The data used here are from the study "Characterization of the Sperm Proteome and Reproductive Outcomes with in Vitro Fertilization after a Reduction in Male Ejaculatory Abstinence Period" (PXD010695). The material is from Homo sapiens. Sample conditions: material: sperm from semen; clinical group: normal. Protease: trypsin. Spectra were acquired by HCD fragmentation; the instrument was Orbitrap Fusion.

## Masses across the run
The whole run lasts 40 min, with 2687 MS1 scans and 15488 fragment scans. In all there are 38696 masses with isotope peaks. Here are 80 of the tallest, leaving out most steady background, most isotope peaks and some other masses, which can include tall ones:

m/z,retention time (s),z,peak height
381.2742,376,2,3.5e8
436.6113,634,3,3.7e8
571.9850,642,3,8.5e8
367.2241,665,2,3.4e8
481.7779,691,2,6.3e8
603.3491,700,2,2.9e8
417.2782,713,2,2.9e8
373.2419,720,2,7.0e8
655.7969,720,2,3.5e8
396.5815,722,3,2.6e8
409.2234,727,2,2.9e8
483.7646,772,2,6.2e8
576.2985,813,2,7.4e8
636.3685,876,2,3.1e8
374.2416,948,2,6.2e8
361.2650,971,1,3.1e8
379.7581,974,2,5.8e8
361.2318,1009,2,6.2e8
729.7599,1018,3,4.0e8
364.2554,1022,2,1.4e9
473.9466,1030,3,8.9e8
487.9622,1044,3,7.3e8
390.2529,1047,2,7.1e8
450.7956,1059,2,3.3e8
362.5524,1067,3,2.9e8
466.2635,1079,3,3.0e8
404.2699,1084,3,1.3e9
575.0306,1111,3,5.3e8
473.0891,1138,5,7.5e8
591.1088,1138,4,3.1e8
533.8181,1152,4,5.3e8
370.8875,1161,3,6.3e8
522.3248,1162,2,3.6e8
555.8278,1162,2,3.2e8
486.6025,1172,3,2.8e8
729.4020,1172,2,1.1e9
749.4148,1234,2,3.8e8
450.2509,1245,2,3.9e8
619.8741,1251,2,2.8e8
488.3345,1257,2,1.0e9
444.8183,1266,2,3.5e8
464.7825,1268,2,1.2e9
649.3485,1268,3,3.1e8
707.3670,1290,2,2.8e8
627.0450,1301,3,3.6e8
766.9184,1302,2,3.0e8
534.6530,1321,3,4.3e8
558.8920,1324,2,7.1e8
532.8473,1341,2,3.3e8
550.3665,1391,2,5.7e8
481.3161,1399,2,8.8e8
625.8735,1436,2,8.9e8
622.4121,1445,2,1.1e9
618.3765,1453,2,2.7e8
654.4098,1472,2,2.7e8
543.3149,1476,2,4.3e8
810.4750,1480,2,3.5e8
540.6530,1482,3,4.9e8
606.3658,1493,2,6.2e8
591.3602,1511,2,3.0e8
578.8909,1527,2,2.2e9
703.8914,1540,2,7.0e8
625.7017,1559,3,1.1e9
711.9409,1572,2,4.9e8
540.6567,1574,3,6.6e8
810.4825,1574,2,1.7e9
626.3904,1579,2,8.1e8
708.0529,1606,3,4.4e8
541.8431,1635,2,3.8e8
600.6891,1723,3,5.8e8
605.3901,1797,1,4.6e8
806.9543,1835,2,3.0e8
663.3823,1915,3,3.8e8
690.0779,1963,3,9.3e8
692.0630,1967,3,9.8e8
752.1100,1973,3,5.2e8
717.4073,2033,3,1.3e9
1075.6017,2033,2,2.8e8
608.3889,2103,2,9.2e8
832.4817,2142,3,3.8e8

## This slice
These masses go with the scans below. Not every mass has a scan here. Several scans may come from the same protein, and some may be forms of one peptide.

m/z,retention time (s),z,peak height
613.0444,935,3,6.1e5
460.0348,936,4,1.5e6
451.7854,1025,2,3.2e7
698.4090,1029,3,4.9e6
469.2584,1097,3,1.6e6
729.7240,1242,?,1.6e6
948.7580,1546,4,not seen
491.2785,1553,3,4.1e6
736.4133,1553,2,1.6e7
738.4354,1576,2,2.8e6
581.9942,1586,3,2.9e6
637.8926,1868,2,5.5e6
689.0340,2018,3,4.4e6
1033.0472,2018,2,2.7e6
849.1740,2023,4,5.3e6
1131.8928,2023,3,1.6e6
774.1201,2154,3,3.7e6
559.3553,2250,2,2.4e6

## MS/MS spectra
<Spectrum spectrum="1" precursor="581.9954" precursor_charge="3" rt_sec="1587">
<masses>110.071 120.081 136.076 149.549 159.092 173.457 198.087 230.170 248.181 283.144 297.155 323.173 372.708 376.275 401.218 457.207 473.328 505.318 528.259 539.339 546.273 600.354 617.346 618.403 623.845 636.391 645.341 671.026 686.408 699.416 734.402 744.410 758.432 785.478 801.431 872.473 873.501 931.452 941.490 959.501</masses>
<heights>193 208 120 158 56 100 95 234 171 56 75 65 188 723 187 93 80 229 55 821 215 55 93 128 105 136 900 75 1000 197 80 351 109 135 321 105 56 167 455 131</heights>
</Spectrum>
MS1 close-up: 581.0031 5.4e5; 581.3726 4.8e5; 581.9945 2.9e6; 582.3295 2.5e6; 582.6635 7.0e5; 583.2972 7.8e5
Candidate sequences:
1. [TMT6plex]-DGGSVVGASVFYK[TMT6plex] | 99%
From: C-Jun-amino-terminal kinase-interacting protein 4 (SPAG9, O60271)
Annotated peaks: y(1) (376.275), y(2) (539.339), y(3) (686.408), y(4) (785.478), b(4) (546.273), b(5) (645.341), b(6) (744.410), b(7) (801.431), b(8) (872.473), b(9) (959.501), b(4)-H2O (528.259), b(9)-H2O (941.490), a(5) (617.346), immonium F (120.081), immonium Y (136.076), intact tag (230.170)

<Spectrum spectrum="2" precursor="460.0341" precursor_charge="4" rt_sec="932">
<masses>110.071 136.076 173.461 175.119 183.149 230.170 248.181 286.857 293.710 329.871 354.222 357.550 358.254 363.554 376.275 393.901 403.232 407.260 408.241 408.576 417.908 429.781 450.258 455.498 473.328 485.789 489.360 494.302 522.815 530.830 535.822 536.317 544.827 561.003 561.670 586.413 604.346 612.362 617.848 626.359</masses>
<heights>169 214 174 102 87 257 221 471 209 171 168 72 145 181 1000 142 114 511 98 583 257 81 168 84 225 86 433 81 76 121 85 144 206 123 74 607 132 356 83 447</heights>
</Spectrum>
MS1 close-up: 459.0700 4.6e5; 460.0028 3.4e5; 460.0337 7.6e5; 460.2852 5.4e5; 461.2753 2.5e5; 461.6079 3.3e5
Candidate sequences:
1. [TMT6plex]-RK[TMT6plex]DETYPIK[TMT6plex] | 99%
From: Polypeptide N-acetylgalactosaminyltransferase 3 (GALNT3, Q14435) (or a close relative)
Annotated peaks: y(1) (376.275), y(2) (489.360), y(3) (586.413), y(3)^2+ (293.710), b(3)^2+ (429.781), b(3)^3+ (286.857), b(4)^2+ (494.302), b(4)^3+ (329.871), b(5)^2+ (544.827), b(5)^3+ (363.554), b(6)^2+ (626.359), b(6)^3+ (417.908), b(7)^3+ (450.258), b(4)-NH3^2+ (485.789), b(5)-H2O^2+ (535.822), b(5)-NH3^2+ (536.317), b(6)-NH3^2+ (617.848), immonium Y (136.076), intact tag (230.170)

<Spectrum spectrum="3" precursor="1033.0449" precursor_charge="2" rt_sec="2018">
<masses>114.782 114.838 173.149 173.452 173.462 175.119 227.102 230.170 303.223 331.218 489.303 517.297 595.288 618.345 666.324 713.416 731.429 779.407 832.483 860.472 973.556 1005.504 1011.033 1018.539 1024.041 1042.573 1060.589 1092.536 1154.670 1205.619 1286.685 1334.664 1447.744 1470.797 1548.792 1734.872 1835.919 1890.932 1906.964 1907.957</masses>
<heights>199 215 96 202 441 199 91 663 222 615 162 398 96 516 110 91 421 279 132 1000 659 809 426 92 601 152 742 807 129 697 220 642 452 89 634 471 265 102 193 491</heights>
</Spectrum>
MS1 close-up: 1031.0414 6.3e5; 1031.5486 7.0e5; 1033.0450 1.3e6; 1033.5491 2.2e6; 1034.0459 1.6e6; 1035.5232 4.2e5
Candidate sequences:
1. [TMT6plex]-TWTLELSPELASMTTR | 99%
From: Nuclear pore complex protein Nup205 (NUP205, Q92621)
Annotated peaks: y(1) (175.119), y(5) (595.288), y(6) (666.324), y(7) (779.407), y(9) (1005.504), y(10) (1092.536), y(11) (1205.619), y(12) (1334.664), y(13) (1447.744), y(14) (1548.792), y(15) (1734.872), b(1) (331.218), b(2) (517.297), b(3) (618.345), b(4) (731.429), b(5) (860.472), b(6) (973.556), b(7) (1060.589), b(9) (1286.685), b(11) (1470.797), b(4)-H2O (713.416), b(7)-H2O (1042.573), a(1) (303.223), a(2) (489.303), parent-H2O^2+ (1024.041), int(PE) (227.102), intact tag (230.170)

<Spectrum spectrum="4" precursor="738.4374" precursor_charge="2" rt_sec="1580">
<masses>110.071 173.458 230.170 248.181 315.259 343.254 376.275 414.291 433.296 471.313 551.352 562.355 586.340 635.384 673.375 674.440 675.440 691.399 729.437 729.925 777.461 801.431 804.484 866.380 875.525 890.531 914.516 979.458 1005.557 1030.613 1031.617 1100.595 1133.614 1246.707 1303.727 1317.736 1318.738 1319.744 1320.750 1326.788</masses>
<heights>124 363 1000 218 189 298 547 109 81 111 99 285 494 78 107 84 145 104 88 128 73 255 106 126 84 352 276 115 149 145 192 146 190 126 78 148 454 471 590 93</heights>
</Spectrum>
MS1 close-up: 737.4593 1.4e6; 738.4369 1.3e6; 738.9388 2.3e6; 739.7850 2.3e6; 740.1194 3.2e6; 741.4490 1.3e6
Candidate sequences:
1. [TMT6plex]-LQDSQLWK[TMT6plex] | 99%
From: Nuclear pore complex protein Nup205 (NUP205, Q92621)
Annotated peaks: y(1) (376.275), y(2) (562.355), y(3) (675.440), y(5) (890.531), y(6) (1005.557), y(7) (1133.614), b(1) (343.254), b(2) (471.313), b(3) (586.340), b(4) (673.375), b(5) (801.431), b(6) (914.516), b(7) (1100.595), a(1) (315.259), parent-H2O^2+ (729.437), parent-NH3^2+ (729.925), intact tag (230.170)

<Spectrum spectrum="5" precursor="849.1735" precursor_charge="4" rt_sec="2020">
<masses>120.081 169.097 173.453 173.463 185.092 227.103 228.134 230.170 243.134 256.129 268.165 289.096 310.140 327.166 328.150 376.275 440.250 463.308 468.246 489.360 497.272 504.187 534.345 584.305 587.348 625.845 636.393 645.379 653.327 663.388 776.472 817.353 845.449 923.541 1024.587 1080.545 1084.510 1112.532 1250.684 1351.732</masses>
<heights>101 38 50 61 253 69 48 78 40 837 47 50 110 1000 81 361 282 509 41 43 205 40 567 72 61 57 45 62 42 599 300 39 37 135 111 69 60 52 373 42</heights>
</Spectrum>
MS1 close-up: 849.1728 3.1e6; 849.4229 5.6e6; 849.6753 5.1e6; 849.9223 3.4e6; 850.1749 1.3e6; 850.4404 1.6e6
Candidate sequences:
1. [Acetyl]-AAAALGSSSGSASPAVAELC[Carbamidomethyl]QNTPETFLEASK[TMT6plex] | 90%
From: Peptide-N(4)-(N-acetyl-beta-glucosaminyl)asparagine amidase (NGLY1, Q96IV0)
Annotated peaks: y(1) (376.275), y(2) (463.308), y(3) (534.345), y(4) (663.388), y(5) (776.472), y(6) (923.541), y(7) (1024.587), y(9) (1250.684), y(9)^2+ (625.845), y(10) (1351.732), b(2) (185.092), b(3) (256.129), b(4) (327.166), b(5) (440.250), b(6) (497.272), b(7) (584.305), y(4)-H2O (645.379), b(8)-H2O (653.327), a(3) (228.134), int(PA) (169.097), int(PE) (227.103), int(EL) (243.134), int(PAV) (268.165), int(C[Carbamidomethyl]Q) (289.096), int(TPE-H2O) (310.140), int(TPE) (328.150), int(PAVAE) (468.246), int(C[Carbamidomethyl]QNT) (504.187), immonium F (120.081), intact tag (230.170)

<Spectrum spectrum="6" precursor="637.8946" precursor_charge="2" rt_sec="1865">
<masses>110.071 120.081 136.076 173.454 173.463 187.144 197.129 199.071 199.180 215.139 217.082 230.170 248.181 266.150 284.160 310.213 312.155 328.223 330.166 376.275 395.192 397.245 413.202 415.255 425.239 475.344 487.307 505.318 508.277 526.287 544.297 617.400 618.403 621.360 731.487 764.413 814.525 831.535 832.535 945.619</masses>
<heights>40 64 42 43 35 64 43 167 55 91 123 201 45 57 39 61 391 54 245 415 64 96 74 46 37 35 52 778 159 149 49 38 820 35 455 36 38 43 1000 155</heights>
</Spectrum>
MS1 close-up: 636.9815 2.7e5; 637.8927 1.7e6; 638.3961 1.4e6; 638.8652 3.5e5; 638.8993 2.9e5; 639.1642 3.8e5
Candidate sequences: unidentified

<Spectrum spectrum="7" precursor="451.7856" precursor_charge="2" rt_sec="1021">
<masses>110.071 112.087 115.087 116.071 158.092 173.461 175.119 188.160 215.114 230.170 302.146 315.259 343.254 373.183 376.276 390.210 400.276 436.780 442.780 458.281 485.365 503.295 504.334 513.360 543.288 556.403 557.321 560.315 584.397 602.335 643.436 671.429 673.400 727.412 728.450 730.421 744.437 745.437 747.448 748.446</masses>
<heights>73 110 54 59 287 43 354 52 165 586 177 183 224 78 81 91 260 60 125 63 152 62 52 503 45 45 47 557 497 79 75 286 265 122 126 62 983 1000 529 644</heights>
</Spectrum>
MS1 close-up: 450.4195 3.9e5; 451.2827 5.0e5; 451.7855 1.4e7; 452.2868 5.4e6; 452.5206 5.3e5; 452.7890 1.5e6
Candidate sequences:
1. [TMT6plex]-LGIASGR | 99%
From: Glutamate carboxypeptidase 2 (FOLH1, Q04609) (or a close relative)
Annotated peaks: y(1) (175.119), y(4) (390.210), y(5) (503.295), y(6) (560.315), b(1) (343.254), b(2) (400.276), b(3) (513.360), b(4) (584.397), b(5) (671.429), b(6) (728.450), y(1)-NH3 (158.092), y(2)-NH3 (215.114), y(3)-NH3 (302.146), y(4)-NH3 (373.183), y(6)-NH3 (543.288), a(1) (315.259), a(3) (485.365), a(4) (556.403), a(5) (643.436), parent-H2O^2+ (442.780), immonium R-NH3 (112.087), intact tag (230.170)

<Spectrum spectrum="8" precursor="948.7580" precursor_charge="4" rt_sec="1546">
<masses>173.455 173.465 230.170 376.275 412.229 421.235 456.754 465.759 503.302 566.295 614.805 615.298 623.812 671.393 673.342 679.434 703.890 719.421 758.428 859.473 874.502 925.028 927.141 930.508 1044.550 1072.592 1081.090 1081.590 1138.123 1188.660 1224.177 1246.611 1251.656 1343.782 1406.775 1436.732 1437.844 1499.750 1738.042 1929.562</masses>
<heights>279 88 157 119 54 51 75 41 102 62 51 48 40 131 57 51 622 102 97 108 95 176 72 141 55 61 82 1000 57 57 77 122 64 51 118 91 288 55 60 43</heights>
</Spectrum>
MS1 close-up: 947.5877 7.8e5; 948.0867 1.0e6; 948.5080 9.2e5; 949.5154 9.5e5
Candidate sequences:
1. [TMT6plex]-ATTPASTANSDVATIPTDTPLK[TMT6plex]EENEGFVK[TMT6plex] | 99%
From: C-Jun-amino-terminal kinase-interacting protein 4 (SPAG9, O60271)
Annotated peaks: y(1) (376.275), y(4) (679.434), y(11)^2+ (874.502), y(12)^2+ (925.028), y(15)^2+ (1081.590), y(16)^2+ (1138.123), y(17)^2+ (1188.660), y(18)^2+ (1224.177), b(3) (503.302), b(5) (671.393), b(6) (758.428), b(7) (859.473), b(8) (930.508), b(9) (1044.550), b(11) (1246.611), y(15)-H2O^2+ (1072.592), b(14)-H2O (1499.750), intact tag (230.170)

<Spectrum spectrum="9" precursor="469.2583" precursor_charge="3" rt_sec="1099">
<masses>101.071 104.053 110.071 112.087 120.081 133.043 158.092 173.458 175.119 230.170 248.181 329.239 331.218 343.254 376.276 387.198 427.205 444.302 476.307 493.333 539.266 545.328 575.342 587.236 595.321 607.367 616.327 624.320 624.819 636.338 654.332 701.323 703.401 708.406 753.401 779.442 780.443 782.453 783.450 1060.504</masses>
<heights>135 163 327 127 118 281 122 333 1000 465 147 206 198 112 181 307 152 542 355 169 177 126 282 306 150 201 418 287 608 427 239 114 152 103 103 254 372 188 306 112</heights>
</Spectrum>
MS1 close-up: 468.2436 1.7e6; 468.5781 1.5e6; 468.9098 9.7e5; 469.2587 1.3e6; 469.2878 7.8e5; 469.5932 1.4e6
Candidate sequences:
1. [TMT6plex]-VFC[Carbamidomethyl]VQRPDR | 99%
From: Angio-associated migratory cell protein (AAMP, Q13685)
Annotated peaks: y(1) (175.119), y(3) (387.198), y(8)^2+ (539.266), b(1) (329.239), b(2) (476.307), b(3) (636.338), b(8)^2+ (616.327), y(1)-NH3 (158.092), y(5)-NH3 (654.332), y(6)-NH3 (753.401), y(8)-NH3 (1060.504), immonium Q (101.071), immonium R-NH3 (112.087), immonium F (120.081), immonium C(cam) (133.043), intact tag (230.170)
Probable second peptide in the scan: [TMT6plex]-TIMQLC[Carbamidomethyl]HDR (3+, m/z 468.24): y(3) (427.205), b(2) (444.302), b(3) (575.342), y(4) (587.236), b(4) (703.401)

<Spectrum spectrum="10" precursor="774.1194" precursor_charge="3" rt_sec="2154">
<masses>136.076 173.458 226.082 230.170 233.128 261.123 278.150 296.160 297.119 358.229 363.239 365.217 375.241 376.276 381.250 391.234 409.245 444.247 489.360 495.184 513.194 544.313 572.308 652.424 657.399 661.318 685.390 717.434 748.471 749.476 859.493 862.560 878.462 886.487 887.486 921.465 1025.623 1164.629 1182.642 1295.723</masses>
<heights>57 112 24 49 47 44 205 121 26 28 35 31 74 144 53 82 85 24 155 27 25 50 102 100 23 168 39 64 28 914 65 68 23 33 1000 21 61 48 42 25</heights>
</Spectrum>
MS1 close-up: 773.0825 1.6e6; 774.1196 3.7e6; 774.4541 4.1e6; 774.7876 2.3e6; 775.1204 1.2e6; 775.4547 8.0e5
Candidate sequences:
1. [TMT6plex]-QMGDLLPPTIYIPYLK[TMT6plex] | 99%
From: Nuclear pore complex protein Nup205 (NUP205, Q92621)
Annotated peaks: y(1) (376.276), y(2) (489.360), y(3) (652.424), y(4) (749.476), y(4)^2+ (375.241), y(5) (862.560), y(6) (1025.623), y(10)^2+ (717.434), b(1) (358.229), b(4) (661.318), b(6) (887.486), b(9) (1182.642), b(10) (1295.723), b(9)-H2O (1164.629), a(6) (859.493), int(PY-CO) (233.128), int(PY) (261.123), int(PPT-H2O) (278.150), int(PPT) (296.160), int(LPPT) (409.245), int(PPTIY) (572.308), int(PPTIYI) (685.390), immonium Y (136.076), intact tag (230.170)

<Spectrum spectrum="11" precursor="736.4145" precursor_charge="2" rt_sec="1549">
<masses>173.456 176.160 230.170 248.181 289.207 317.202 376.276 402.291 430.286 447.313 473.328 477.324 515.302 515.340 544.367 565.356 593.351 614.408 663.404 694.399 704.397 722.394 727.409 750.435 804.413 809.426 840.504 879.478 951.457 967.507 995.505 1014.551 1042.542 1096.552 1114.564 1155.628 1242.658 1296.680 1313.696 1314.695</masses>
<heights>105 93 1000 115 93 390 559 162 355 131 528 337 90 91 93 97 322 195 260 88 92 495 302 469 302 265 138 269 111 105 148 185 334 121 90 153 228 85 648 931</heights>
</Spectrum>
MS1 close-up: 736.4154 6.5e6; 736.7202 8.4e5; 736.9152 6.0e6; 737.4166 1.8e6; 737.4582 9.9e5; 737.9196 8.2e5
Candidate sequences:
1. [TMT6plex]-SLYESWTK[TMT6plex] | 99%
From: Glutamate carboxypeptidase 2 (FOLH1, Q04609) (or a close relative)
Annotated peaks: y(1) (376.276), y(2) (477.324), y(3) (663.404), y(4) (750.435), y(5) (879.478), y(6) (1042.542), y(7) (1155.628), b(1) (317.202), b(2) (430.286), b(3) (593.351), b(4) (722.394), b(5) (809.426), b(6) (995.505), b(7) (1096.552), a(1) (289.207), a(2) (402.291), a(3) (565.356), a(4) (694.399), a(6) (967.507), parent-H2O^2+ (727.409), intact tag (230.170)

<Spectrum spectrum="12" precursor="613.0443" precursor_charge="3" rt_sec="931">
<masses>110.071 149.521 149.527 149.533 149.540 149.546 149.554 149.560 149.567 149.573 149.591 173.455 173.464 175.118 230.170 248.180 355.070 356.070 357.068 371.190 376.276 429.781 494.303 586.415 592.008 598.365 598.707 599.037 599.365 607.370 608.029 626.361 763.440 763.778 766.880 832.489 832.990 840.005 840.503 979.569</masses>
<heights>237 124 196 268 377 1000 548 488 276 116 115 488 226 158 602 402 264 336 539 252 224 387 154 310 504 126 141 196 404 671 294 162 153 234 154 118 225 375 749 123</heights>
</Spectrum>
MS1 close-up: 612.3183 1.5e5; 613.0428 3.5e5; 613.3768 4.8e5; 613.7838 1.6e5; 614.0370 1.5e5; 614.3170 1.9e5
Same neutral mass as scan 2, in a different charge state and at about the same time. The peaks in common include scan 2's b(3)^2+, b(4)^2+, b(6)^2+, y(1) and y(3).
Candidate sequences:
1. [TMT6plex]-RK[TMT6plex]DETYPIK[TMT6plex] | 95%
From: Polypeptide N-acetylgalactosaminyltransferase 3 (GALNT3, Q14435) (or a close relative)
Annotated peaks: y(1) (376.276), y(3) (586.415), y(6) (979.569), b(3)^2+ (429.781), b(4)^2+ (494.303), b(6)^2+ (626.361), parent-NH3^3+ (607.370), intact tag (230.170)

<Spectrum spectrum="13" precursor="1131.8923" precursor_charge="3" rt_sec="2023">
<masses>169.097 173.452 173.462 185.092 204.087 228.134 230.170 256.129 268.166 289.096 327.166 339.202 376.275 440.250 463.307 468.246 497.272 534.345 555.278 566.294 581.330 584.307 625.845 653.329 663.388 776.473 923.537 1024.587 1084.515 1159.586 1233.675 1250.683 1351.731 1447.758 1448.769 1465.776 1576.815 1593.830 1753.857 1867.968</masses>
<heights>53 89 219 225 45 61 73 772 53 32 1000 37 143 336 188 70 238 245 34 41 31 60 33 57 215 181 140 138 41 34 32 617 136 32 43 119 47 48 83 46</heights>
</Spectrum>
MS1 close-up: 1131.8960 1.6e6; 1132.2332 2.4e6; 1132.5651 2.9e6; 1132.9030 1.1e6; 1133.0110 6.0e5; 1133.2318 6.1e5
Same neutral mass as scan 5, at another charge and at about the same time. Shared peaks include that scan's y(3), y(4), y(5), y(6), y(7), y(9), y(9)^2+ and y(10).
Candidate sequences:
1. [Acetyl]-AAAALGSSSGSASPAVAELC[Carbamidomethyl]QNTPETFLEASK[TMT6plex] | 99%
From: Peptide-N(4)-(N-acetyl-beta-glucosaminyl)asparagine amidase (NGLY1, Q96IV0)
Annotated peaks: y(1) (376.275), y(2) (463.307), y(3) (534.345), y(4) (663.388), y(5) (776.473), y(6) (923.537), y(7) (1024.587), y(9) (1250.683), y(9)^2+ (625.845), y(10) (1351.731), y(11) (1465.776), y(12) (1593.830), y(13) (1753.857), b(2) (185.092), b(3) (256.129), b(4) (327.166), b(5) (440.250), b(6) (497.272), b(7) (584.307), y(11)-H2O (1447.758), y(12)-NH3 (1576.815), b(7)-H2O (566.294), b(8)-H2O (653.329), a(3) (228.134), int(PA) (169.097), int(PAV) (268.166), int(C[Carbamidomethyl]Q) (289.096), int(PAVA) (339.202), int(PAVAE) (468.246), int(PAVAEL) (581.330), intact tag (230.170), y(11)-H2O 13C (1448.769)

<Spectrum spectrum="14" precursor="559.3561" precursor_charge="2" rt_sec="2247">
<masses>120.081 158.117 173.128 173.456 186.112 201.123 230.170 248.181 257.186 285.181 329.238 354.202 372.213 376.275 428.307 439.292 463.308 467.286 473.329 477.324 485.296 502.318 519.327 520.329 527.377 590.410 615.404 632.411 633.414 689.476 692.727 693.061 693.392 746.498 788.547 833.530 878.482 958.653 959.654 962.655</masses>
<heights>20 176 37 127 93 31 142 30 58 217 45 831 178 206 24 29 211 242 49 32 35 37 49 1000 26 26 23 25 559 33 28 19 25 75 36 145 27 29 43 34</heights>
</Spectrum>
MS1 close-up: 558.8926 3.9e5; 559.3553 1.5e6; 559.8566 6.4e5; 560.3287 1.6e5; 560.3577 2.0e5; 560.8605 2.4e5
Candidate sequences: no peptide assigned

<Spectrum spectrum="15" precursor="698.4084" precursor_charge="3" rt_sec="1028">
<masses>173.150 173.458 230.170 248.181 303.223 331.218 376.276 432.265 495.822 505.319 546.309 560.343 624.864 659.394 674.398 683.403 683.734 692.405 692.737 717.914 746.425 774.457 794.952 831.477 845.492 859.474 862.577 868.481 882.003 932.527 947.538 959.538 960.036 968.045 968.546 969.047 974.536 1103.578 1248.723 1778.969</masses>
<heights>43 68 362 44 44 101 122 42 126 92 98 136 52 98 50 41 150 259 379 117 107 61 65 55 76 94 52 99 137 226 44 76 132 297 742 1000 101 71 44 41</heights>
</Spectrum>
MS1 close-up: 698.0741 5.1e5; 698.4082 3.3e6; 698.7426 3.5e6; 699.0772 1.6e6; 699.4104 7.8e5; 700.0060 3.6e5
Candidate sequences:
1. [TMT6plex]-TTNLSVEEQK[TMT6plex]EK[TMT6plex] | 99%
From: Polypeptide N-acetylgalactosaminyltransferase 3 (GALNT3, Q14435)
Annotated peaks: y(1) (376.276), y(2) (505.319), y(3) (862.577), y(4)^2+ (495.822), y(5)^2+ (560.343), y(6) (1248.723), y(6)^2+ (624.864), y(7)^2+ (674.398), y(8)^2+ (717.914), y(9)^2+ (774.457), y(10)^2+ (831.477), y(11)^2+ (882.003), b(1) (331.218), b(2) (432.265), b(3) (546.309), b(4) (659.394), b(5) (746.425), b(6) (845.492), b(7) (974.536), b(8) (1103.578), b(10)^2+ (794.952), b(11)^2+ (859.474), a(1) (303.223), parent-H2O^3+ (692.405), parent-NH3^3+ (692.737), intact tag (230.170)

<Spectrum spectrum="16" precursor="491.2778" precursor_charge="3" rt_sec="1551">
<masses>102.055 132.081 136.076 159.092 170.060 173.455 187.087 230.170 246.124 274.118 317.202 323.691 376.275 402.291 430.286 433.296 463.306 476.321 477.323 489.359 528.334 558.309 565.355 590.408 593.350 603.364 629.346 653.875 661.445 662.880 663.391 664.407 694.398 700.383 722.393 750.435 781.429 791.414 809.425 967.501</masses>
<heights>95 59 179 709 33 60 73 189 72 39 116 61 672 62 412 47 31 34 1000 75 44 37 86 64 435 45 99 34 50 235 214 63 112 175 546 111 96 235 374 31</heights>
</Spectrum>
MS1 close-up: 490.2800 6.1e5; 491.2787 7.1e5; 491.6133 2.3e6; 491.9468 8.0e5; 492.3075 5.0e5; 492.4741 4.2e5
The same neutral mass as scan 11, in a different charge state and at about the same time. The peaks in common include that scan's b(1), b(2), b(3), b(4), b(5), y(1), y(2) and y(4).
Candidate sequences:
1. [TMT6plex]-SLYESWTK[TMT6plex] | 99%
From: Glutamate carboxypeptidase 2 (FOLH1, Q04609) (or a close relative)
Annotated peaks: y(1) (376.275), y(2) (477.323), y(4) (750.435), b(1) (317.202), b(2) (430.286), b(3) (593.350), b(4) (722.393), b(5) (809.425), y(3)-NH3^2+ (323.691), b(5)-H2O (791.414), a(2) (402.291), a(3) (565.355), a(4) (694.398), a(5) (781.429), int(SW-CO) (246.124), int(SW) (274.118), immonium E (102.055), immonium Y (136.076), immonium W (159.092), intact tag (230.170)

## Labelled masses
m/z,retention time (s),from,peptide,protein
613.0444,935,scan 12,[TMT6plex]-RK[TMT6plex]DETYPIK[TMT6plex],GALNT3 (or a close relative)
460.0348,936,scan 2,[TMT6plex]-RK[TMT6plex]DETYPIK[TMT6plex],GALNT3 (or a close relative)
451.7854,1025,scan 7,[TMT6plex]-LGIASGR,FOLH1 (or a close relative)
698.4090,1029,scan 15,[TMT6plex]-TTNLSVEEQK[TMT6plex]EK[TMT6plex],GALNT3
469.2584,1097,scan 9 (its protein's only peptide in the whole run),[TMT6plex]-VFC[Carbamidomethyl]VQRPDR,AAMP (rests on one peptide)
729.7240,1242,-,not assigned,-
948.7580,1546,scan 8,[TMT6plex]-ATTPASTANSDVATIPTDTPLK[TMT6plex]EENEGFVK[TMT6plex],SPAG9
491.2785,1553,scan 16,[TMT6plex]-SLYESWTK[TMT6plex],FOLH1 (or a close relative)
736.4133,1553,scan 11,[TMT6plex]-SLYESWTK[TMT6plex],FOLH1 (or a close relative)
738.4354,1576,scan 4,[TMT6plex]-LQDSQLWK[TMT6plex],NUP205
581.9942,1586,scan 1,[TMT6plex]-DGGSVVGASVFYK[TMT6plex],SPAG9
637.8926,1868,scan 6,not assigned,-
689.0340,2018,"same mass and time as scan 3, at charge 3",[TMT6plex]-TWTLELSPELASMTTR,NUP205
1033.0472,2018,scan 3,[TMT6plex]-TWTLELSPELASMTTR,NUP205
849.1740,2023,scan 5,[Acetyl]-AAAALGSSSGSASPAVAELC[Carbamidomethyl]QNTPETFLEASK[TMT6plex],NGLY1
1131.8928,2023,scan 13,[Acetyl]-AAAALGSSSGSASPAVAELC[Carbamidomethyl]QNTPETFLEASK[TMT6plex],NGLY1
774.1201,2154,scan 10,[TMT6plex]-QMGDLLPPTIYIPYLK[TMT6plex],NUP205
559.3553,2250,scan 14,not assigned,-

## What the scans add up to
- Scans 1 and 8: 2 peptides of C-Jun-amino-terminal kinase-interacting protein 4 (SPAG9, O60271). These scans cover residues 274-303 and 702-714 of its 1321 residues.
- Scans 2, 12 and 15: 2 peptides of Polypeptide N-acetylgalactosaminyltransferase 3 (GALNT3, Q14435). These scans cover residues 130-141 and 350-358 of its 633 residues. 1 of the peptides could also come from a close relative.
- Scans 3, 4 and 10: 3 peptides of Nuclear pore complex protein Nup205 (NUP205, Q92621). These scans cover residues 157-172, 314-321 and 500-515 of its 2012 residues.
- Scans 7, 11 and 16: 2 peptides of Glutamate carboxypeptidase 2 (FOLH1, Q04609). These scans cover residues 492-499 and 528-534 of its 750 residues. Each could also come from a close relative.